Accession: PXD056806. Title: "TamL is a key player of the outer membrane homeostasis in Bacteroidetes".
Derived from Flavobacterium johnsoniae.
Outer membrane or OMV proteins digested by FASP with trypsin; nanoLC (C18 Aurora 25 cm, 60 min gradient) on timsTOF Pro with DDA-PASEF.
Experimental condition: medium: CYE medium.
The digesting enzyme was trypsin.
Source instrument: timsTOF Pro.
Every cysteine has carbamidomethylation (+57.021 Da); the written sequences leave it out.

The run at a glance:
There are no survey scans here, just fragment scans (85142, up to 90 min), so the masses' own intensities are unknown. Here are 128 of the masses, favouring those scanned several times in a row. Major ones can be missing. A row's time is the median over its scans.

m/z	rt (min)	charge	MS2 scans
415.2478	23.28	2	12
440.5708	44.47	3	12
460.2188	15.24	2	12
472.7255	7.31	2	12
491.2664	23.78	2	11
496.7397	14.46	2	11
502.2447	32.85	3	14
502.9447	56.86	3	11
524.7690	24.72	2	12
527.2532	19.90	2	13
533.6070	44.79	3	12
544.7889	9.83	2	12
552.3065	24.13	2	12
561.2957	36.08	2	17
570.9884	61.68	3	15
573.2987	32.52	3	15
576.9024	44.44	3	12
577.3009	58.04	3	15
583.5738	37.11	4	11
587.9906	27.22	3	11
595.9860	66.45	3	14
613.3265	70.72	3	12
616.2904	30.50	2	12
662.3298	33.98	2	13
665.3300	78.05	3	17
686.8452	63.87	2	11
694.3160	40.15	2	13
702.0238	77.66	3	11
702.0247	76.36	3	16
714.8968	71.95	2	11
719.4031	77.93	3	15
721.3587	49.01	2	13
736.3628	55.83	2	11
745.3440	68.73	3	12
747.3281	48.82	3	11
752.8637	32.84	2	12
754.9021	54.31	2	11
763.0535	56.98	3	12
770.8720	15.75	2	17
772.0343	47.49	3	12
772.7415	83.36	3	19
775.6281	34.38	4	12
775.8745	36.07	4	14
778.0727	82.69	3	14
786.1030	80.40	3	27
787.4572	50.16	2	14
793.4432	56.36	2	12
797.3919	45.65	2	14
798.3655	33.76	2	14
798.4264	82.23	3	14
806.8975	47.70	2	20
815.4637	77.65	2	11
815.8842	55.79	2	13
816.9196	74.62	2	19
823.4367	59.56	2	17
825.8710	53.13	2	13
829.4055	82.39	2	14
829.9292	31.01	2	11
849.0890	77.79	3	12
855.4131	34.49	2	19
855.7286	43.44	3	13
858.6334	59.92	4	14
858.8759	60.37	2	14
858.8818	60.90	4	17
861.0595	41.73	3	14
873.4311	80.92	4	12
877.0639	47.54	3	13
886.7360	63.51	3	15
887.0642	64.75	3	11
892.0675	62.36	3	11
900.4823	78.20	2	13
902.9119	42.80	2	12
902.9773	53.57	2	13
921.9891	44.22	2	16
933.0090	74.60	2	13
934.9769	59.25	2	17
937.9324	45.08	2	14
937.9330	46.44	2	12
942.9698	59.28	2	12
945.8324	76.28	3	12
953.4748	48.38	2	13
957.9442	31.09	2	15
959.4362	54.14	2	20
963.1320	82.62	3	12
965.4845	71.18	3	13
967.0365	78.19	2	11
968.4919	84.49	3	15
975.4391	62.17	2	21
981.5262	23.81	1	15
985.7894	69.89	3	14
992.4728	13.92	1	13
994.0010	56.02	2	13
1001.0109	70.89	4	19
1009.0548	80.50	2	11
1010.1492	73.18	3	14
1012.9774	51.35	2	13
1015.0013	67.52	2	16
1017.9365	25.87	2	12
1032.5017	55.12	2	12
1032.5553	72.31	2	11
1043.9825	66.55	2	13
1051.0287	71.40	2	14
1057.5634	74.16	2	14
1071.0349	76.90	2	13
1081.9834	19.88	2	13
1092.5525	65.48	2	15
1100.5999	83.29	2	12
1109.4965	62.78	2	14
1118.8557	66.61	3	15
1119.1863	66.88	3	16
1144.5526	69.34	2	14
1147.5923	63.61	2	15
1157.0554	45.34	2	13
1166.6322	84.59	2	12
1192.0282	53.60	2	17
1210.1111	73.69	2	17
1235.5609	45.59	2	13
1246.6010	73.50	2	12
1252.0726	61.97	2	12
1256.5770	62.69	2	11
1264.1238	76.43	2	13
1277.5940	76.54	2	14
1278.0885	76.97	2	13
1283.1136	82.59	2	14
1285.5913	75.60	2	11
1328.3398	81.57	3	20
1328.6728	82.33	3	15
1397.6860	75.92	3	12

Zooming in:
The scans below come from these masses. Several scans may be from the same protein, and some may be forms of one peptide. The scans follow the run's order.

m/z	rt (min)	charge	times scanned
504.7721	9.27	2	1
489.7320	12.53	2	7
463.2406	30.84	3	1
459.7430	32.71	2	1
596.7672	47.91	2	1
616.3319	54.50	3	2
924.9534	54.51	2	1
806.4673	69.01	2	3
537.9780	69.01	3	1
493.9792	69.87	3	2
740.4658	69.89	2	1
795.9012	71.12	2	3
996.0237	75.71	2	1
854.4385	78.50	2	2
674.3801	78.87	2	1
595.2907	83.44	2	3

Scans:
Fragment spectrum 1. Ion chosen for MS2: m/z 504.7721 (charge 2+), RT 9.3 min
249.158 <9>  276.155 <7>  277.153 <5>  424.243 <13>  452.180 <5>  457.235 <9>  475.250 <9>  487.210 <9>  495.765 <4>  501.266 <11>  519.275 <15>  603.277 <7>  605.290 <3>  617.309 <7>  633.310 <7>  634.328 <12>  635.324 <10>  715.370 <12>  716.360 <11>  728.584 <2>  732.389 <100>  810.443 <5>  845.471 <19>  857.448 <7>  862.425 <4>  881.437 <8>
Candidates:
  YLVNKDEK, probability 0.99
Labelled peaks:
276.155 y2 +EK
519.275 y4 +KD
633.310 y5 +N
732.389 y6 +V
845.471 y7 +L
277.153 b2 +YL
862.425 b7
501.266 y4-H2O
715.370 b6-H2O
716.360 b6-NH3
249.158 a2
495.765 prec-H2O++
457.235 int. VNKD
487.210 int. NKDE

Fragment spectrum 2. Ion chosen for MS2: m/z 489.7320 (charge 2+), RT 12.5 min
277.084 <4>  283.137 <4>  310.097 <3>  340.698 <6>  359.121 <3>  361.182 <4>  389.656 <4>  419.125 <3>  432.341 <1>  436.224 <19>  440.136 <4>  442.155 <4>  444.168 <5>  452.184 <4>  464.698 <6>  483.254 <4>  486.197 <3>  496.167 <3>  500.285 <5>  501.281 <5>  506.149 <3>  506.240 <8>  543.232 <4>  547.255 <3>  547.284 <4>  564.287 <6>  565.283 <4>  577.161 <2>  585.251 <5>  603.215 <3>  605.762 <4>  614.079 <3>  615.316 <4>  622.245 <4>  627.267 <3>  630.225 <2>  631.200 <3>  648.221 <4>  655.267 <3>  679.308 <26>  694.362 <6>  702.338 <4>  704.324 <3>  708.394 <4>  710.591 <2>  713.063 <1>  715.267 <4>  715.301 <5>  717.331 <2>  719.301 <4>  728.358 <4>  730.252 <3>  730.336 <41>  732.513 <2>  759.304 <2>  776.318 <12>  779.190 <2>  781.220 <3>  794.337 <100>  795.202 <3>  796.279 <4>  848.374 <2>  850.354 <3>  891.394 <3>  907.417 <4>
Candidates:
  AIDDQM[+15.9949]AAK, probability 0.99
Labelled peaks:
436.224 y4
564.287 y5 +Q
679.308 y6 +D
794.337 y7 +D
907.417 y8 +I
543.232 b5
500.285 y5-CH4SO
547.255 y5-NH3
730.336 y7-CH4SO
776.318 y7-H2O
359.121 int. DDQ

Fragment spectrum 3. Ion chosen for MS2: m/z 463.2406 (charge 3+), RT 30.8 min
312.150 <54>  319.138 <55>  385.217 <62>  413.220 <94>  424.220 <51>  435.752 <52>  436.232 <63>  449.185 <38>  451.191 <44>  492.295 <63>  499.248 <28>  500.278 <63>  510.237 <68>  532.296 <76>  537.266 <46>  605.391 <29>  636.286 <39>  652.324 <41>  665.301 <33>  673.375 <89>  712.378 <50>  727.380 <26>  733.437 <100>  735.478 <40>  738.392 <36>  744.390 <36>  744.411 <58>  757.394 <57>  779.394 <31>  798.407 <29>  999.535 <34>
Candidates:
  MEKEHQIFGIR, probability 0.90
Labelled peaks:
492.295 y4
733.437 y6 +QI
435.752 y7++ +H
999.535 y8 +E
500.278 y8++

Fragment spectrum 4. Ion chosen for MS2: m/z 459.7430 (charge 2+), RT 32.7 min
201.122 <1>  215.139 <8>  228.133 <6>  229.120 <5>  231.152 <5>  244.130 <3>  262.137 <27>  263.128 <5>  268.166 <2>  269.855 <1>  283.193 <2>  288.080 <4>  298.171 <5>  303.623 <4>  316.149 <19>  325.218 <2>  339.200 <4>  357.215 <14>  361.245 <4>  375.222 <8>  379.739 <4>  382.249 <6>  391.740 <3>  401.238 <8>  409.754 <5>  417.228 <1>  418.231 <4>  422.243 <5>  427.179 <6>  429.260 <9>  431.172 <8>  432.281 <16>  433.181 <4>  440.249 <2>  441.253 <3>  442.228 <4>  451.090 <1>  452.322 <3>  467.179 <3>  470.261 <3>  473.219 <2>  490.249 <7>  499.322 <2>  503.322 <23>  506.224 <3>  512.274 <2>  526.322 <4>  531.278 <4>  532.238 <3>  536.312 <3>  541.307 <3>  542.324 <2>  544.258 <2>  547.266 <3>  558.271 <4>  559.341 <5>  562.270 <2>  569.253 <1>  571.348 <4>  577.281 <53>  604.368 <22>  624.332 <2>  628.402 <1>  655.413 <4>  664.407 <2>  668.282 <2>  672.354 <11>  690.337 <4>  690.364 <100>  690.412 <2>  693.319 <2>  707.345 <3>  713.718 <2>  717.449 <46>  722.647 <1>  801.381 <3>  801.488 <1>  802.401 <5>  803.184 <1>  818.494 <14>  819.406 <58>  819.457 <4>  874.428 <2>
Candidates:
  VEISDLDK, probability 0.99
Labelled peaks:
262.137 y2 +DK
375.222 y3 +L
490.249 y4 +D
577.281 y5 +S
690.364 y6 +I
819.406 y7 +E
229.120 b2 +VE
544.258 b5 +ISD
244.130 y2-H2O
357.215 y3-H2O
473.219 y4-NH3
672.354 y6-H2O
201.122 a2
316.149 int. ISD
431.172 int. SDLD

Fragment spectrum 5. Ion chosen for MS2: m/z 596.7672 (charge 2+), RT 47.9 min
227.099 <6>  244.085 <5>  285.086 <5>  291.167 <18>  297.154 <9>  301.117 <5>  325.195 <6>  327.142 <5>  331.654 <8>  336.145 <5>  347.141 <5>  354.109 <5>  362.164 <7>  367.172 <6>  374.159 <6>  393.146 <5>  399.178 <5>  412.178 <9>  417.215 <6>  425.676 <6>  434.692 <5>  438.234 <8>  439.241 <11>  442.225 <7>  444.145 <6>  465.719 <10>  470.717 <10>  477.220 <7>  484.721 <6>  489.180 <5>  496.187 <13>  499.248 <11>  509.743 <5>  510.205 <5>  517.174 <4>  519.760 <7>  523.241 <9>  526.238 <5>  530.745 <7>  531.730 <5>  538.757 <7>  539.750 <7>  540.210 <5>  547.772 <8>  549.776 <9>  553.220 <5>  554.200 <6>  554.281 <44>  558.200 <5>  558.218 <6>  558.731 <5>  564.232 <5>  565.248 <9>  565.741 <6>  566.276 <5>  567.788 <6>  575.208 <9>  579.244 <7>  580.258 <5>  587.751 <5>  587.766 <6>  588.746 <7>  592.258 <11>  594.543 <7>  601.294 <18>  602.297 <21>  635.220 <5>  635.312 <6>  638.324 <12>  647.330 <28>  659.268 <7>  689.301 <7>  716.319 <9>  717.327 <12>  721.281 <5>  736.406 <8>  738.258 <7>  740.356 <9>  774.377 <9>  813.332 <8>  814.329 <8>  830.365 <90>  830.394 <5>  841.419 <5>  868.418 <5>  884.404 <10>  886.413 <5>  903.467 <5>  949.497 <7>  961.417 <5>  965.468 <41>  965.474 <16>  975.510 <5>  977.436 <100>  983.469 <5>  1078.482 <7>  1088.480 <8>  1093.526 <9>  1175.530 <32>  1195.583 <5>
Candidates:
  NTFNDYFGSK, probability 0.99
Labelled peaks:
291.167 y3 +GSK
438.234 y4 +F
601.294 y5 +Y
716.319 y6 +D
830.365 y7 +N
977.436 y8 +F
1078.482 y9 +T
539.750 y9++
813.332 y7-NH3
530.745 y9-H2O++
575.208 b5-NH3
587.766 prec-H2O++
540.210 int. FNDY

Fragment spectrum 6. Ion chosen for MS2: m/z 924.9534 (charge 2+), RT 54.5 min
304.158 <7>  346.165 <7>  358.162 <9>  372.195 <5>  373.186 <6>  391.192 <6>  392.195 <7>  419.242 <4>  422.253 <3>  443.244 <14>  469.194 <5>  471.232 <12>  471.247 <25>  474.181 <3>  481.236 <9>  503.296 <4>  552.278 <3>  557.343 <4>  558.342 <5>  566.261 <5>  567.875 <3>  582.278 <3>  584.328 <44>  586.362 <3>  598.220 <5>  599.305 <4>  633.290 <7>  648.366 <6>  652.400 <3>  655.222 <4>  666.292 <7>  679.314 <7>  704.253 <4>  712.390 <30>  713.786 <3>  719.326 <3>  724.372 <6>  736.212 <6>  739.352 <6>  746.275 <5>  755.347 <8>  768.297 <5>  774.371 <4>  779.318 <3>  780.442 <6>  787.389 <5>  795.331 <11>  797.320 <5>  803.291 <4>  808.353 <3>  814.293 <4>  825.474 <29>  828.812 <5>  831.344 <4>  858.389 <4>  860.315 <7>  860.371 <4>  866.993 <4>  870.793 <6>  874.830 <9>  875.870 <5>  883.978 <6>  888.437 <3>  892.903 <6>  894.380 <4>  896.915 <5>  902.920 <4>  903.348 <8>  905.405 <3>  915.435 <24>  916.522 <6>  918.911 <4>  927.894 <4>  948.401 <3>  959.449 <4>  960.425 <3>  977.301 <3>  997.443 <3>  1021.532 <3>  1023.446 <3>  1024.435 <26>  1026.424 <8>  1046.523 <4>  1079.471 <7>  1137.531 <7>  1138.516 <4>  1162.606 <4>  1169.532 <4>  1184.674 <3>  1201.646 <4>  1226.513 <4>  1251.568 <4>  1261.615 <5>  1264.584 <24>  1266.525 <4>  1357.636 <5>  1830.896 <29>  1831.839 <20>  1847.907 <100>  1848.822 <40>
Candidates:
  LIDEIQLTQEQM[+15.9949]SER, probability 0.99
Labelled peaks:
304.158 y2 +ER
391.192 y3 +S
666.292 y5 +QM[+15.9949]
795.331 y6 +E
1024.435 y8 +TQ
1137.531 y9 +L
633.290 y10++ +Q
471.247 b4
584.328 b5 +I
712.390 b6 +Q
825.474 b7 +L
373.186 y3-H2O
358.162 int. IDE

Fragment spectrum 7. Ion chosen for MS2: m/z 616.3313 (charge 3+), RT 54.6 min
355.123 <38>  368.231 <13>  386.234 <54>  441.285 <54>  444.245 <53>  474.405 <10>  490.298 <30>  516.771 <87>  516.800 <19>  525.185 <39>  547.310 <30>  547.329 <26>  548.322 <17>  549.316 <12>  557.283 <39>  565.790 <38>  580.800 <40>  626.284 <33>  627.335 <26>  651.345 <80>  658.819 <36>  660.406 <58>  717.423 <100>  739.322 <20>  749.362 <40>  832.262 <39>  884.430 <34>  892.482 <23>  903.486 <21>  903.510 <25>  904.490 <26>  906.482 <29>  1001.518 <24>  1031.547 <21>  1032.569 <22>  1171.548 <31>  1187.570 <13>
Candidates:
  KKEMIWQGEGIGTLTR, probability 0.70
  KKEMIWQGEGLGTLTR, probability 0.25
Labelled peaks for the leading candidate:
490.298 y4
547.329 y5 +G
660.406 y6 +I
717.423 y7 +G
903.486 y9 +GE
1031.547 y10 +Q
386.234 b3 +KKE
1001.518 b8
565.790 b9++ +E
1187.570 b10 +G
368.231 b3-H2O
557.283 b9-NH3++

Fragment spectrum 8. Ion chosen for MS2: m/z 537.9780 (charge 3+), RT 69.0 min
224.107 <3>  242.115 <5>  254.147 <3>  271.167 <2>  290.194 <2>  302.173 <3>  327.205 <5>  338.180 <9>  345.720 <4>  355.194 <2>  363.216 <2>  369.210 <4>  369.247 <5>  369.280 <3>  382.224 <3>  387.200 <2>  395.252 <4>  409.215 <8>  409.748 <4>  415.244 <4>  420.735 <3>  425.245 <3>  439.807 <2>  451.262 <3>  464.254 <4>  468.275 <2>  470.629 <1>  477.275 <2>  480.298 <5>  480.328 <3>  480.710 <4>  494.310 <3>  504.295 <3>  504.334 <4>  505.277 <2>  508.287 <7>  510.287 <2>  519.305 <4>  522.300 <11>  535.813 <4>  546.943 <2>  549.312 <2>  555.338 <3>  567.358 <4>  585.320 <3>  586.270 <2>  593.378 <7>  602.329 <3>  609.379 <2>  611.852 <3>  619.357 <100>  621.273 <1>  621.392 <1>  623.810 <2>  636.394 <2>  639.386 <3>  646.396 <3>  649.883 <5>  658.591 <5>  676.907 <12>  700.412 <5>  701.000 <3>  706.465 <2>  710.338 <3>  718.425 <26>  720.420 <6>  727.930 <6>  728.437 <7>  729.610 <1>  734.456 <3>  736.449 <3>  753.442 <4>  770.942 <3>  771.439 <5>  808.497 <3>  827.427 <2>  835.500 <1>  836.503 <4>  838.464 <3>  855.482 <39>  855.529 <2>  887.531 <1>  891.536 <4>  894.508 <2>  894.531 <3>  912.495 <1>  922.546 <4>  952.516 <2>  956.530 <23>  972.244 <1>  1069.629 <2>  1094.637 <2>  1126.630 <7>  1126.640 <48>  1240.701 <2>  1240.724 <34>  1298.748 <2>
Candidates:
  ASTLIGLTHVPAYIR, probability 0.99
Labelled peaks:
451.262 y3 +YIR
522.300 y4 +A
619.357 y5 +P
718.425 y6 +V
855.482 y7 +H
956.530 y8 +T
1069.629 y9 +L
1126.640 y10 +G
676.907 y12++ +LI
770.942 y14++ +ST
894.508 b9
504.295 y4-H2O
505.277 y4-NH3
602.329 y5-NH3
838.464 y7-NH3
611.852 y11-NH3++
242.115 b3-H2O
355.194 b4-H2O
468.275 b5-H2O
302.173 int. STL
338.180 int. THV
771.439 y14++ isotope

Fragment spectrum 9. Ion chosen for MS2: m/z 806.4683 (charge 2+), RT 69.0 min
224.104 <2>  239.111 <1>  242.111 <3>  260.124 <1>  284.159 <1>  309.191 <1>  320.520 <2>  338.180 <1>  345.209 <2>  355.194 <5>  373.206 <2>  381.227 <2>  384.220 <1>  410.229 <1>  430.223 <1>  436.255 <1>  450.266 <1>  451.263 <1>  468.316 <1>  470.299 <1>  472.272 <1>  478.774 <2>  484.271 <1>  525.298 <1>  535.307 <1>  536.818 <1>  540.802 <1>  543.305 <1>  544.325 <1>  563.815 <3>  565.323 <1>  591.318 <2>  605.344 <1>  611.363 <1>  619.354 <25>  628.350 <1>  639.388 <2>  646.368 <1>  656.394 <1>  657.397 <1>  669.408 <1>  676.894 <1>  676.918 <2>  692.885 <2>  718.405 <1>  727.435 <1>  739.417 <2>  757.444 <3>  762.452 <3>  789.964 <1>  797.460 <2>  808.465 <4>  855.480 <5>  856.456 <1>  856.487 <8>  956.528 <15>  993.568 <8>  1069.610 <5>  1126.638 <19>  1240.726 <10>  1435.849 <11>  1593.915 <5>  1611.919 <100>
The same neutral mass as scan 8, in a different charge state and at about the same time. Recurring here: that scan's y3, y5, y7, y8, y9, y10 and y12++.
Candidates:
  ASTLIGLTHVPAYIR, probability 0.99
Labelled peaks:
451.263 y3 +YIR
619.354 y5 +PA
855.480 y7 +HV
956.528 y8 +T
478.774 y8++
1069.610 y9 +L
535.307 y9++
1126.638 y10 +G
563.815 y10++
676.918 y12++ +LI
727.435 y13++ +T
260.124 b3 +AST
373.206 b4 +L
543.305 b6 +IG
656.394 b7 +L
757.444 b8 +T
993.568 b10 +HV
611.363 y11-H2O++
1435.849 y13-H2O
242.111 b3-H2O
355.194 b4-H2O
525.298 b6-H2O
536.818 b11-H2O++
797.460 prec-H2O++
1611.919 prec
239.111 int. TH
338.180 int. THV

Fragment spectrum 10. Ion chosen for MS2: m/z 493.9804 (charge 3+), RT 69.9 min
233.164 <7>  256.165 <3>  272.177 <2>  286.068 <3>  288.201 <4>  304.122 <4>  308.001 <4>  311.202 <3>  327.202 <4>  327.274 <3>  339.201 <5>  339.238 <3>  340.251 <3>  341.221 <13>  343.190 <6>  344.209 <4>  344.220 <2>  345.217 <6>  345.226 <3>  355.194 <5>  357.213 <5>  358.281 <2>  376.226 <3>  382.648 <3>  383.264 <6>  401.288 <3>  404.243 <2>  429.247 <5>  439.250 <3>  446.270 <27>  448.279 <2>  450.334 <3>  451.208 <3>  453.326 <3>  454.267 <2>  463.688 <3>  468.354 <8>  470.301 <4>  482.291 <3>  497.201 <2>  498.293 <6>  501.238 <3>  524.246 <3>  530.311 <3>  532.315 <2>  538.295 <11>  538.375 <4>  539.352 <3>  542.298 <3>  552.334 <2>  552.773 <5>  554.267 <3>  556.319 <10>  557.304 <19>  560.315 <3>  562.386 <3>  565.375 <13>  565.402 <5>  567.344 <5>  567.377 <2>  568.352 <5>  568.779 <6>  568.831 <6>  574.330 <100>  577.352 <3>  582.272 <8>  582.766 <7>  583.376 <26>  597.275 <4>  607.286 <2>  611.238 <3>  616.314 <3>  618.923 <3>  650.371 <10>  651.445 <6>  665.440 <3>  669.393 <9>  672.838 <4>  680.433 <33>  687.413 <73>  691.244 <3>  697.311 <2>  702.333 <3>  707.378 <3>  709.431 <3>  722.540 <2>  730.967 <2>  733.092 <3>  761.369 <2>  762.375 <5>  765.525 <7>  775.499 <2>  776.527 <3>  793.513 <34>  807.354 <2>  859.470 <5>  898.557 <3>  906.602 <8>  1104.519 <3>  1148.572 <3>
Candidates:
  LLKLDPIIQTGIR, probability 0.99
Labelled peaks:
288.201 y2 +IR
345.226 y3 +G
446.270 y4 +T
574.330 y5 +Q
687.413 y6 +I
344.209 y6++
468.354 b4
583.376 b5 +D
680.433 b6 +P
793.513 b7 +I
906.602 b8 +I
568.352 b10++ +QT
429.247 y4-NH3
556.319 y5-H2O
557.304 y5-NH3
669.393 y6-H2O
565.375 b5-H2O
775.499 b7-H2O
327.274 a3
765.525 a7
357.213 int. KLD
454.267 int. KLDP

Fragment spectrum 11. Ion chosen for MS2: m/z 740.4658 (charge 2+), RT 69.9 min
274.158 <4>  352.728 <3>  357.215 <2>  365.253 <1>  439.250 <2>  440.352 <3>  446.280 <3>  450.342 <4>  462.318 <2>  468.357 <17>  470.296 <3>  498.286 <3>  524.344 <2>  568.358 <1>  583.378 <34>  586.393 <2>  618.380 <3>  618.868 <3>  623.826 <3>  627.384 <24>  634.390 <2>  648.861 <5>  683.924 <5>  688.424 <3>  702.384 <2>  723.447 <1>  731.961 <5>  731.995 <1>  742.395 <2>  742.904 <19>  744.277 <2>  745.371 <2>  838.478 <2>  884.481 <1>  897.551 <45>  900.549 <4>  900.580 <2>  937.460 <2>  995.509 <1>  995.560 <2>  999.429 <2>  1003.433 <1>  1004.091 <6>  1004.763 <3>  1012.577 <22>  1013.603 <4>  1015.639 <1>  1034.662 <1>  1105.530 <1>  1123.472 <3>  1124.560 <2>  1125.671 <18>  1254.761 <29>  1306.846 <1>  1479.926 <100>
Same neutral mass as scan 10, at another charge and at about the same time. Recurring here: scan 10's b4, b5 and b10++.
Candidates:
  LLKLDPIIQTGIR, probability 0.99
Labelled peaks:
897.551 y8
1012.577 y9 +D
1125.671 y10 +L
627.384 y11++ +K
683.924 y12++ +L
468.357 b4
583.378 b5 +D
1034.662 b9
568.358 b10++ +T
995.560 y9-NH3
498.286 y9-NH3++
618.380 y11-H2O++
618.868 y11-NH3++
450.342 b4-H2O
731.961 prec-NH3++
1479.926 prec
357.215 int. KLD
470.296 int. LKLD

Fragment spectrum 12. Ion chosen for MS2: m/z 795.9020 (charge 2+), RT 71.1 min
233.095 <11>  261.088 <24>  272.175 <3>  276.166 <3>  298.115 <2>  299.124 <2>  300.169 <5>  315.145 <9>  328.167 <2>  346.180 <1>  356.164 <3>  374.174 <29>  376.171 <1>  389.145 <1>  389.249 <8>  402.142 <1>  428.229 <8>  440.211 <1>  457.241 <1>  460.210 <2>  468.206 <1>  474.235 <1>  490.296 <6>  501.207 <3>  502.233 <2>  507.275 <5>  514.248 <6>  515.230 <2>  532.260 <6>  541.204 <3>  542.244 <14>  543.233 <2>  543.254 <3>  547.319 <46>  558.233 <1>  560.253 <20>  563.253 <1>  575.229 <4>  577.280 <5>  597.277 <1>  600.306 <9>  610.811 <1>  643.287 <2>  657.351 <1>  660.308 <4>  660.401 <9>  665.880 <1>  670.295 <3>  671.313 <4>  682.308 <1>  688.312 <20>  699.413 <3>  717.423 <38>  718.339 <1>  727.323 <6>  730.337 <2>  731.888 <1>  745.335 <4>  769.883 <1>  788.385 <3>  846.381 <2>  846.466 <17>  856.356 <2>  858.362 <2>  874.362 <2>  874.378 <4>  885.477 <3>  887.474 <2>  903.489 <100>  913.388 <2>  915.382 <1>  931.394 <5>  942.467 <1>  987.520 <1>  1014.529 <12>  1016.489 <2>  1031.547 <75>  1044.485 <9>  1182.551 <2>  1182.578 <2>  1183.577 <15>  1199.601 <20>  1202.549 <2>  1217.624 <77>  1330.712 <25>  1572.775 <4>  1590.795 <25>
Candidates:
  EMIWQGEGIGTLTR, probability 0.70
  EMIWQGEGLGTLTR, probability 0.25
Labelled peaks for the leading candidate:
276.166 y2 +TR
389.249 y3 +L
490.296 y4 +T
547.319 y5 +G
660.401 y6 +I
717.423 y7 +G
846.466 y8 +E
903.489 y9 +G
1031.547 y10 +Q
1217.624 y11 +W
1330.712 y12 +I
261.088 b2 +EM
374.174 b3 +I
560.253 b4 +W
688.312 b5 +Q
745.335 b6 +G
874.378 b7 +E
931.394 b8 +G
1044.485 b9 +I
1202.549 b11 +GT
699.413 y7-H2O
885.477 y9-H2O
1014.529 y10-NH3
507.275 y10-H2O++
600.306 y11-H2O++
657.351 y12-NH3++
356.164 b3-H2O
542.244 b4-H2O
670.295 b5-H2O
727.323 b6-H2O
913.388 b8-H2O
233.095 a2
346.180 a3
532.260 a4
846.381 a7
1016.489 a9
1590.795 prec
272.175 int. IW-CO
300.169 int. IW
315.145 int. WQ
428.229 int. IWQ
501.207 int. WQGE

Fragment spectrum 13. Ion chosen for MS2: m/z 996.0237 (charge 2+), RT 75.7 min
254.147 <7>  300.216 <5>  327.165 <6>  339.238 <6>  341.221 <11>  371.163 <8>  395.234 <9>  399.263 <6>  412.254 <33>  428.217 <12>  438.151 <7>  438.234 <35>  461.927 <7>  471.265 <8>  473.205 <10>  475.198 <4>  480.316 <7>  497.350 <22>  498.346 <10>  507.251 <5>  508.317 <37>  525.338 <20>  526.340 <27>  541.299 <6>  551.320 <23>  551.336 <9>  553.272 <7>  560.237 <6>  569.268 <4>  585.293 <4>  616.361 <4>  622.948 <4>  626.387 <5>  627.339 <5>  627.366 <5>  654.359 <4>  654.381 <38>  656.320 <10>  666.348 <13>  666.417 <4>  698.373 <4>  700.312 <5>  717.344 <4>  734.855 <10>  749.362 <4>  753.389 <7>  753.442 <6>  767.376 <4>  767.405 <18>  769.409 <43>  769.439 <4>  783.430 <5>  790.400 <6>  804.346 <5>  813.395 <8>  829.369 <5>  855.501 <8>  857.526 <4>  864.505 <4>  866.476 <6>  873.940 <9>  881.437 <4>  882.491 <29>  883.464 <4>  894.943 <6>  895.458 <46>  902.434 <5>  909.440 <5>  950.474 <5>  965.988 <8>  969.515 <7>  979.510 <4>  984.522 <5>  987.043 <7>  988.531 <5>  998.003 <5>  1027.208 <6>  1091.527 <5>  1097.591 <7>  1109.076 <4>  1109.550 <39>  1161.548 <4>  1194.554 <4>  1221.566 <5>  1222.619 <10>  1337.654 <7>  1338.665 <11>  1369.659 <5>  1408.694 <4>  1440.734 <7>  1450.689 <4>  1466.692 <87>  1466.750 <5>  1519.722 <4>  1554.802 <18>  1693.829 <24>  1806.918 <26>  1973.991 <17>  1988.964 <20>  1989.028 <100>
Candidates:
  AIINIEDLDVQTDIYQK, probability 0.99
Labelled peaks:
438.234 y3 +YQK
551.320 y4 +I
666.348 y5 +D
767.405 y6 +T
895.458 y7 +Q
1109.550 y9 +DV
1222.619 y10 +L
1337.654 y11 +D
1466.692 y12 +E
790.400 y13++ +I
1693.829 y14 +N
1806.918 y15 +I
412.254 b4
525.338 b5 +I
654.381 b6 +E
769.409 b7 +D
882.491 b8 +L
1440.734 b13
1091.527 y9-H2O
894.943 y15-H2O++
395.234 b4-NH3
508.317 b5-NH3
979.510 b9-H2O
626.387 a6
341.221 int. IIN
1338.665 y11 isotope

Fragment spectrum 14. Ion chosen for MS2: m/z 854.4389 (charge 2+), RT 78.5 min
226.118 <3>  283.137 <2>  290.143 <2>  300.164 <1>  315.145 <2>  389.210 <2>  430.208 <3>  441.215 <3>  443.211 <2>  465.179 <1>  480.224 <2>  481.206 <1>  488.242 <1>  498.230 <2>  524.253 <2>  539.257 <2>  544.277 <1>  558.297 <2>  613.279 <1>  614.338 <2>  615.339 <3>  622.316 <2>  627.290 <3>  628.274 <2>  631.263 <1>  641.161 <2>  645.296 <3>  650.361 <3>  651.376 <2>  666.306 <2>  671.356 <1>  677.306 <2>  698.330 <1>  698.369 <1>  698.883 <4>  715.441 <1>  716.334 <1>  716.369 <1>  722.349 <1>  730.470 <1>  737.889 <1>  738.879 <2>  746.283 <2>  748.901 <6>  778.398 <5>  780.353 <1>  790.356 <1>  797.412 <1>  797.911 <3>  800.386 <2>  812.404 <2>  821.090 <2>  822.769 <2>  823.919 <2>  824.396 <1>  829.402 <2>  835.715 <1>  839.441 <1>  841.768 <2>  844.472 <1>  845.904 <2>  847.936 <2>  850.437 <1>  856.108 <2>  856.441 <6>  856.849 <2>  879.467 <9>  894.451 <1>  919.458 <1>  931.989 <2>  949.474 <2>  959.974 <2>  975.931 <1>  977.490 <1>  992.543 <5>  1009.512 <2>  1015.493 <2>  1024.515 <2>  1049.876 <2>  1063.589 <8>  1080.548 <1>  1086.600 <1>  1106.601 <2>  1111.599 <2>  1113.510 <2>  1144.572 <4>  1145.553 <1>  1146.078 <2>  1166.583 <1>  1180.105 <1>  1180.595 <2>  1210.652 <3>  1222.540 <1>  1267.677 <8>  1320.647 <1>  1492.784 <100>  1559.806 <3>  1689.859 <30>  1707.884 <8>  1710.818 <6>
Candidates:
  NTPQGFAITEFLVDR, probability 0.99
Labelled peaks:
290.143 y2 +DR
389.210 y3 +V
778.398 y6 +EFL
879.467 y7 +T
992.543 y8 +I
1063.589 y9 +A
1210.652 y10 +F
1267.677 y11 +G
698.369 y12++ +Q
1492.784 y13 +P
797.412 y14++ +T
441.215 b4
498.230 b5 +G
645.296 b6 +F
716.334 b7 +A
737.889 y13-H2O++
480.224 b5-H2O
481.206 b5-NH3
627.290 b6-H2O
628.274 b6-NH3
698.330 b7-H2O
812.404 b8-NH3
1707.884 prec
226.118 int. PQ
430.208 int. PQGF

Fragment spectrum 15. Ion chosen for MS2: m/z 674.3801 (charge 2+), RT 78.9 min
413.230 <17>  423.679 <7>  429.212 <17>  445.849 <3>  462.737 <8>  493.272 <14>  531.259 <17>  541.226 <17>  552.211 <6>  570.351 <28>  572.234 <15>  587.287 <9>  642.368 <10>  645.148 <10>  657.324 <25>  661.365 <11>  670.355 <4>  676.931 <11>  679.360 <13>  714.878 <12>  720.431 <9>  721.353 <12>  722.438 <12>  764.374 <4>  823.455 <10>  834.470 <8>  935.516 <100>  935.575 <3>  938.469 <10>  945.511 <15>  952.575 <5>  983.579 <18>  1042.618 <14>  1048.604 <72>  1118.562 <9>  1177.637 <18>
Candidates:
  AVEITNFLAELK, probability 0.90
Labelled peaks:
720.431 y6
834.470 y7 +N
935.516 y8 +T
1048.604 y9 +I
1177.637 y10 +E

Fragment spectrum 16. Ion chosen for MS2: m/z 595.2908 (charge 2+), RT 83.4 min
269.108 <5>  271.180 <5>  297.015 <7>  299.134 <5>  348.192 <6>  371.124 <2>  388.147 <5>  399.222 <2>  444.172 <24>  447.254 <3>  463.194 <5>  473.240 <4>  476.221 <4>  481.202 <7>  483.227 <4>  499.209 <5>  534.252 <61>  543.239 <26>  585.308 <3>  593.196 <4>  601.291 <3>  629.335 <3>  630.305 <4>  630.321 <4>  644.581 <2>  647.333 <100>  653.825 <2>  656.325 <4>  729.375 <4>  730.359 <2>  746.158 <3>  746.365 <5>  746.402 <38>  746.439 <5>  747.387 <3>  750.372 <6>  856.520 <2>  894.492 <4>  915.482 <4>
Candidates:
  SPNFPDLANSK, probability 0.60
  none of these, probability 0.40
Labelled peaks:
348.192 y3 +NSK
647.333 y6 +DLA
299.134 b3 +SPN
629.335 y6-H2O
630.305 y6-NH3
473.240 int. FPDL

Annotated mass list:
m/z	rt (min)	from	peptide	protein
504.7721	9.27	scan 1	YLVNKDEK	Hypothetical lipoprotein (A5FCI3)
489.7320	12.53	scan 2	AIDDQM[+15.9949]AAK	DUF4136 domain-containing protein (A0A1M6S526)
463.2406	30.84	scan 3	MEKEHQIFGIR	23S rRNA (Guanosine2251-2'-O)-methyltransferase (A0A1M5LAI9)
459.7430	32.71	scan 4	VEISDLDK	DUF4136 domain-containing protein (A0A1M6S526)
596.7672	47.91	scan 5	NTFNDYFGSK	Chromosome partitioning protein, ParB family (A0A1M7DPR8)
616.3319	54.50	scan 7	KKEMIWQGEGIGTLTR (I or L uncertain)	DUF4136 domain-containing protein (A0A1M6S526)
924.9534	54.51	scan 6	LIDEIQLTQEQM[+15.9949]SER	Chromosome partitioning protein, ParB family (A0A1M7DPR8)
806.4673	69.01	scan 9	ASTLIGLTHVPAYIR	Chromosome partitioning protein, ParB family (A0A1M7DPR8)
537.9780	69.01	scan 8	ASTLIGLTHVPAYIR	Chromosome partitioning protein, ParB family (A0A1M7DPR8)
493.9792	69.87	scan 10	LLKLDPIIQTGIR	Chromosome partitioning protein, ParB family (A0A1M7DPR8)
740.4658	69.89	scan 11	LLKLDPIIQTGIR	Chromosome partitioning protein, ParB family (A0A1M7DPR8)
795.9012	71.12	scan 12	EMIWQGEGIGTLTR (I or L uncertain)	DUF4136 domain-containing protein (A0A1M6S526)
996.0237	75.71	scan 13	AIINIEDLDVQTDIYQK	Chromosome partitioning protein, ParB family (A0A1M7DPR8)
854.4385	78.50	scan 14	NTPQGFAITEFLVDR	Hypothetical lipoprotein (A5FCI3)
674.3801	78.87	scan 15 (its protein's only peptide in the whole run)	AVEITNFLAELK	Fjoh_2955 (rests on one peptide)
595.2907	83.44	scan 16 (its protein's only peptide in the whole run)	SPNFPDLANSK (uncertain)	TPR repeat-containing protein (A5FDL8), if the peptide is right (rests on one peptide)

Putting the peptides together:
- Scans 1 and 14: 2 peptides of Hypothetical lipoprotein (Fjoh_4082, A5FCI3). These scans cover residues 102-116 and 179-186 of its 522 residues.
- Scans 2, 4, 7 and 12: 4 peptides of DUF4136 domain-containing protein (SAMN05444388_11386, A0A1M6S526). These scans cover residues 49-56, 62-70 and 138-153 of its 178 residues.
- Scans 5, 6, 8, 9, 10, 11 and 13: 5 peptides of Chromosome partitioning protein, ParB family (SAMN05444388_103186, A0A1M7DPR8). These scans cover residues 101-115, 148-162, 176-188, 199-215 and 261-270 of its 302 residues.